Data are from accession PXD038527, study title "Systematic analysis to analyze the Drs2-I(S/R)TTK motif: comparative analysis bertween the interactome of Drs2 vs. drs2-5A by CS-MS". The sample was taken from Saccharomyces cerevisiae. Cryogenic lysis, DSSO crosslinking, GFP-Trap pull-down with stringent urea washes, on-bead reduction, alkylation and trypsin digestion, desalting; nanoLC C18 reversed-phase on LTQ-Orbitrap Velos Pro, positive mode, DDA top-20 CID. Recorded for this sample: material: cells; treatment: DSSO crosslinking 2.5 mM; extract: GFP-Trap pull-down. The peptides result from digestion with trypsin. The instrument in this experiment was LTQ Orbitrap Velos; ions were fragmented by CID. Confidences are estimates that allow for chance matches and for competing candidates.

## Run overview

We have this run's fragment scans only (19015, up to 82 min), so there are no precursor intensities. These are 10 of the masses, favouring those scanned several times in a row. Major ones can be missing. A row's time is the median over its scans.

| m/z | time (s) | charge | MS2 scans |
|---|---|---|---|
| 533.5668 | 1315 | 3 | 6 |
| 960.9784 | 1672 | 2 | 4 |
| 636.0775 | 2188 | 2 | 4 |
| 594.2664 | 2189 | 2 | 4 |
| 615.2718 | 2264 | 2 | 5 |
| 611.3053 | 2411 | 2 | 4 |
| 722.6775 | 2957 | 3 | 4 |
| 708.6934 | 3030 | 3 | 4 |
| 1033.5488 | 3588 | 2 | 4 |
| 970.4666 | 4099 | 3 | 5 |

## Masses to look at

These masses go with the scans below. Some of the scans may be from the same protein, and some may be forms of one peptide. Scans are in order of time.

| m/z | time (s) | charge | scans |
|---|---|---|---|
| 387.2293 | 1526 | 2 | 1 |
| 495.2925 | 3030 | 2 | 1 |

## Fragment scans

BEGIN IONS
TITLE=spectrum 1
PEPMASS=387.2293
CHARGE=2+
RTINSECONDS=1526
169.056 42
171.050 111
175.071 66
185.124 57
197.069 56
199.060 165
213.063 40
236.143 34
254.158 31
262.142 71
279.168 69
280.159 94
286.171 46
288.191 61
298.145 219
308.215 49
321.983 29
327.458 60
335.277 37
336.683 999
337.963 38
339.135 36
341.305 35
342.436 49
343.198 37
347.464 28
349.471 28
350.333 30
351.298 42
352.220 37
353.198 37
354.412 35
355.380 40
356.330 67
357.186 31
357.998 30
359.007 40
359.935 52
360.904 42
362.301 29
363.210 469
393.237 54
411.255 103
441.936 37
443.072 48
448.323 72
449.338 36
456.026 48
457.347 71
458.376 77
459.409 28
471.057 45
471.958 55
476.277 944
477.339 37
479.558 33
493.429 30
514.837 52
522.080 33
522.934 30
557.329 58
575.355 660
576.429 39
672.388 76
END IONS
Identified fragments: [(262.142, "y2"), (363.210, "y3"), (476.277, "y4"), (575.355, "y5"), (672.388, "y6"), (411.255, "b4"), (557.329, "y5-H2O"), (279.168, "y5-H2O^2"), (280.159, "b3-H2O"), (393.237, "b4-H2O")]
Likeliest peptide: TPVLTSR, probability 99%
Protein: L-threo-3-hydroxyaspartate ammonia-lyase (SRY1, P36007)

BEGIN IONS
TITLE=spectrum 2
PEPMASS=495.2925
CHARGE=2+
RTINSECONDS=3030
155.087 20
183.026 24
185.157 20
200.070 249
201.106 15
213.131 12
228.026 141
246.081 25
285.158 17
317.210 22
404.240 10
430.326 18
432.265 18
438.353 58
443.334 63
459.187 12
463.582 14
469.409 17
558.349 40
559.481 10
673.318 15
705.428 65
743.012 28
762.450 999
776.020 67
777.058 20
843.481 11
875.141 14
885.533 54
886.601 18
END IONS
Identified fragments: [(317.210, "y3"), (558.349, "y5"), (705.428, "y6"), (762.450, "y7"), (285.158, "b3"), (843.481, "b8")]
Likeliest peptide: NIGFQIGLK, probability 99%
Protein: Trafficking protein particle complex subunit 33 (TRS33, Q99394)

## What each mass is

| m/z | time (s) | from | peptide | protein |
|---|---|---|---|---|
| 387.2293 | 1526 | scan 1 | TPVLTSR | SRY1 |
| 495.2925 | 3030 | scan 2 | NIGFQIGLK | TRS33 |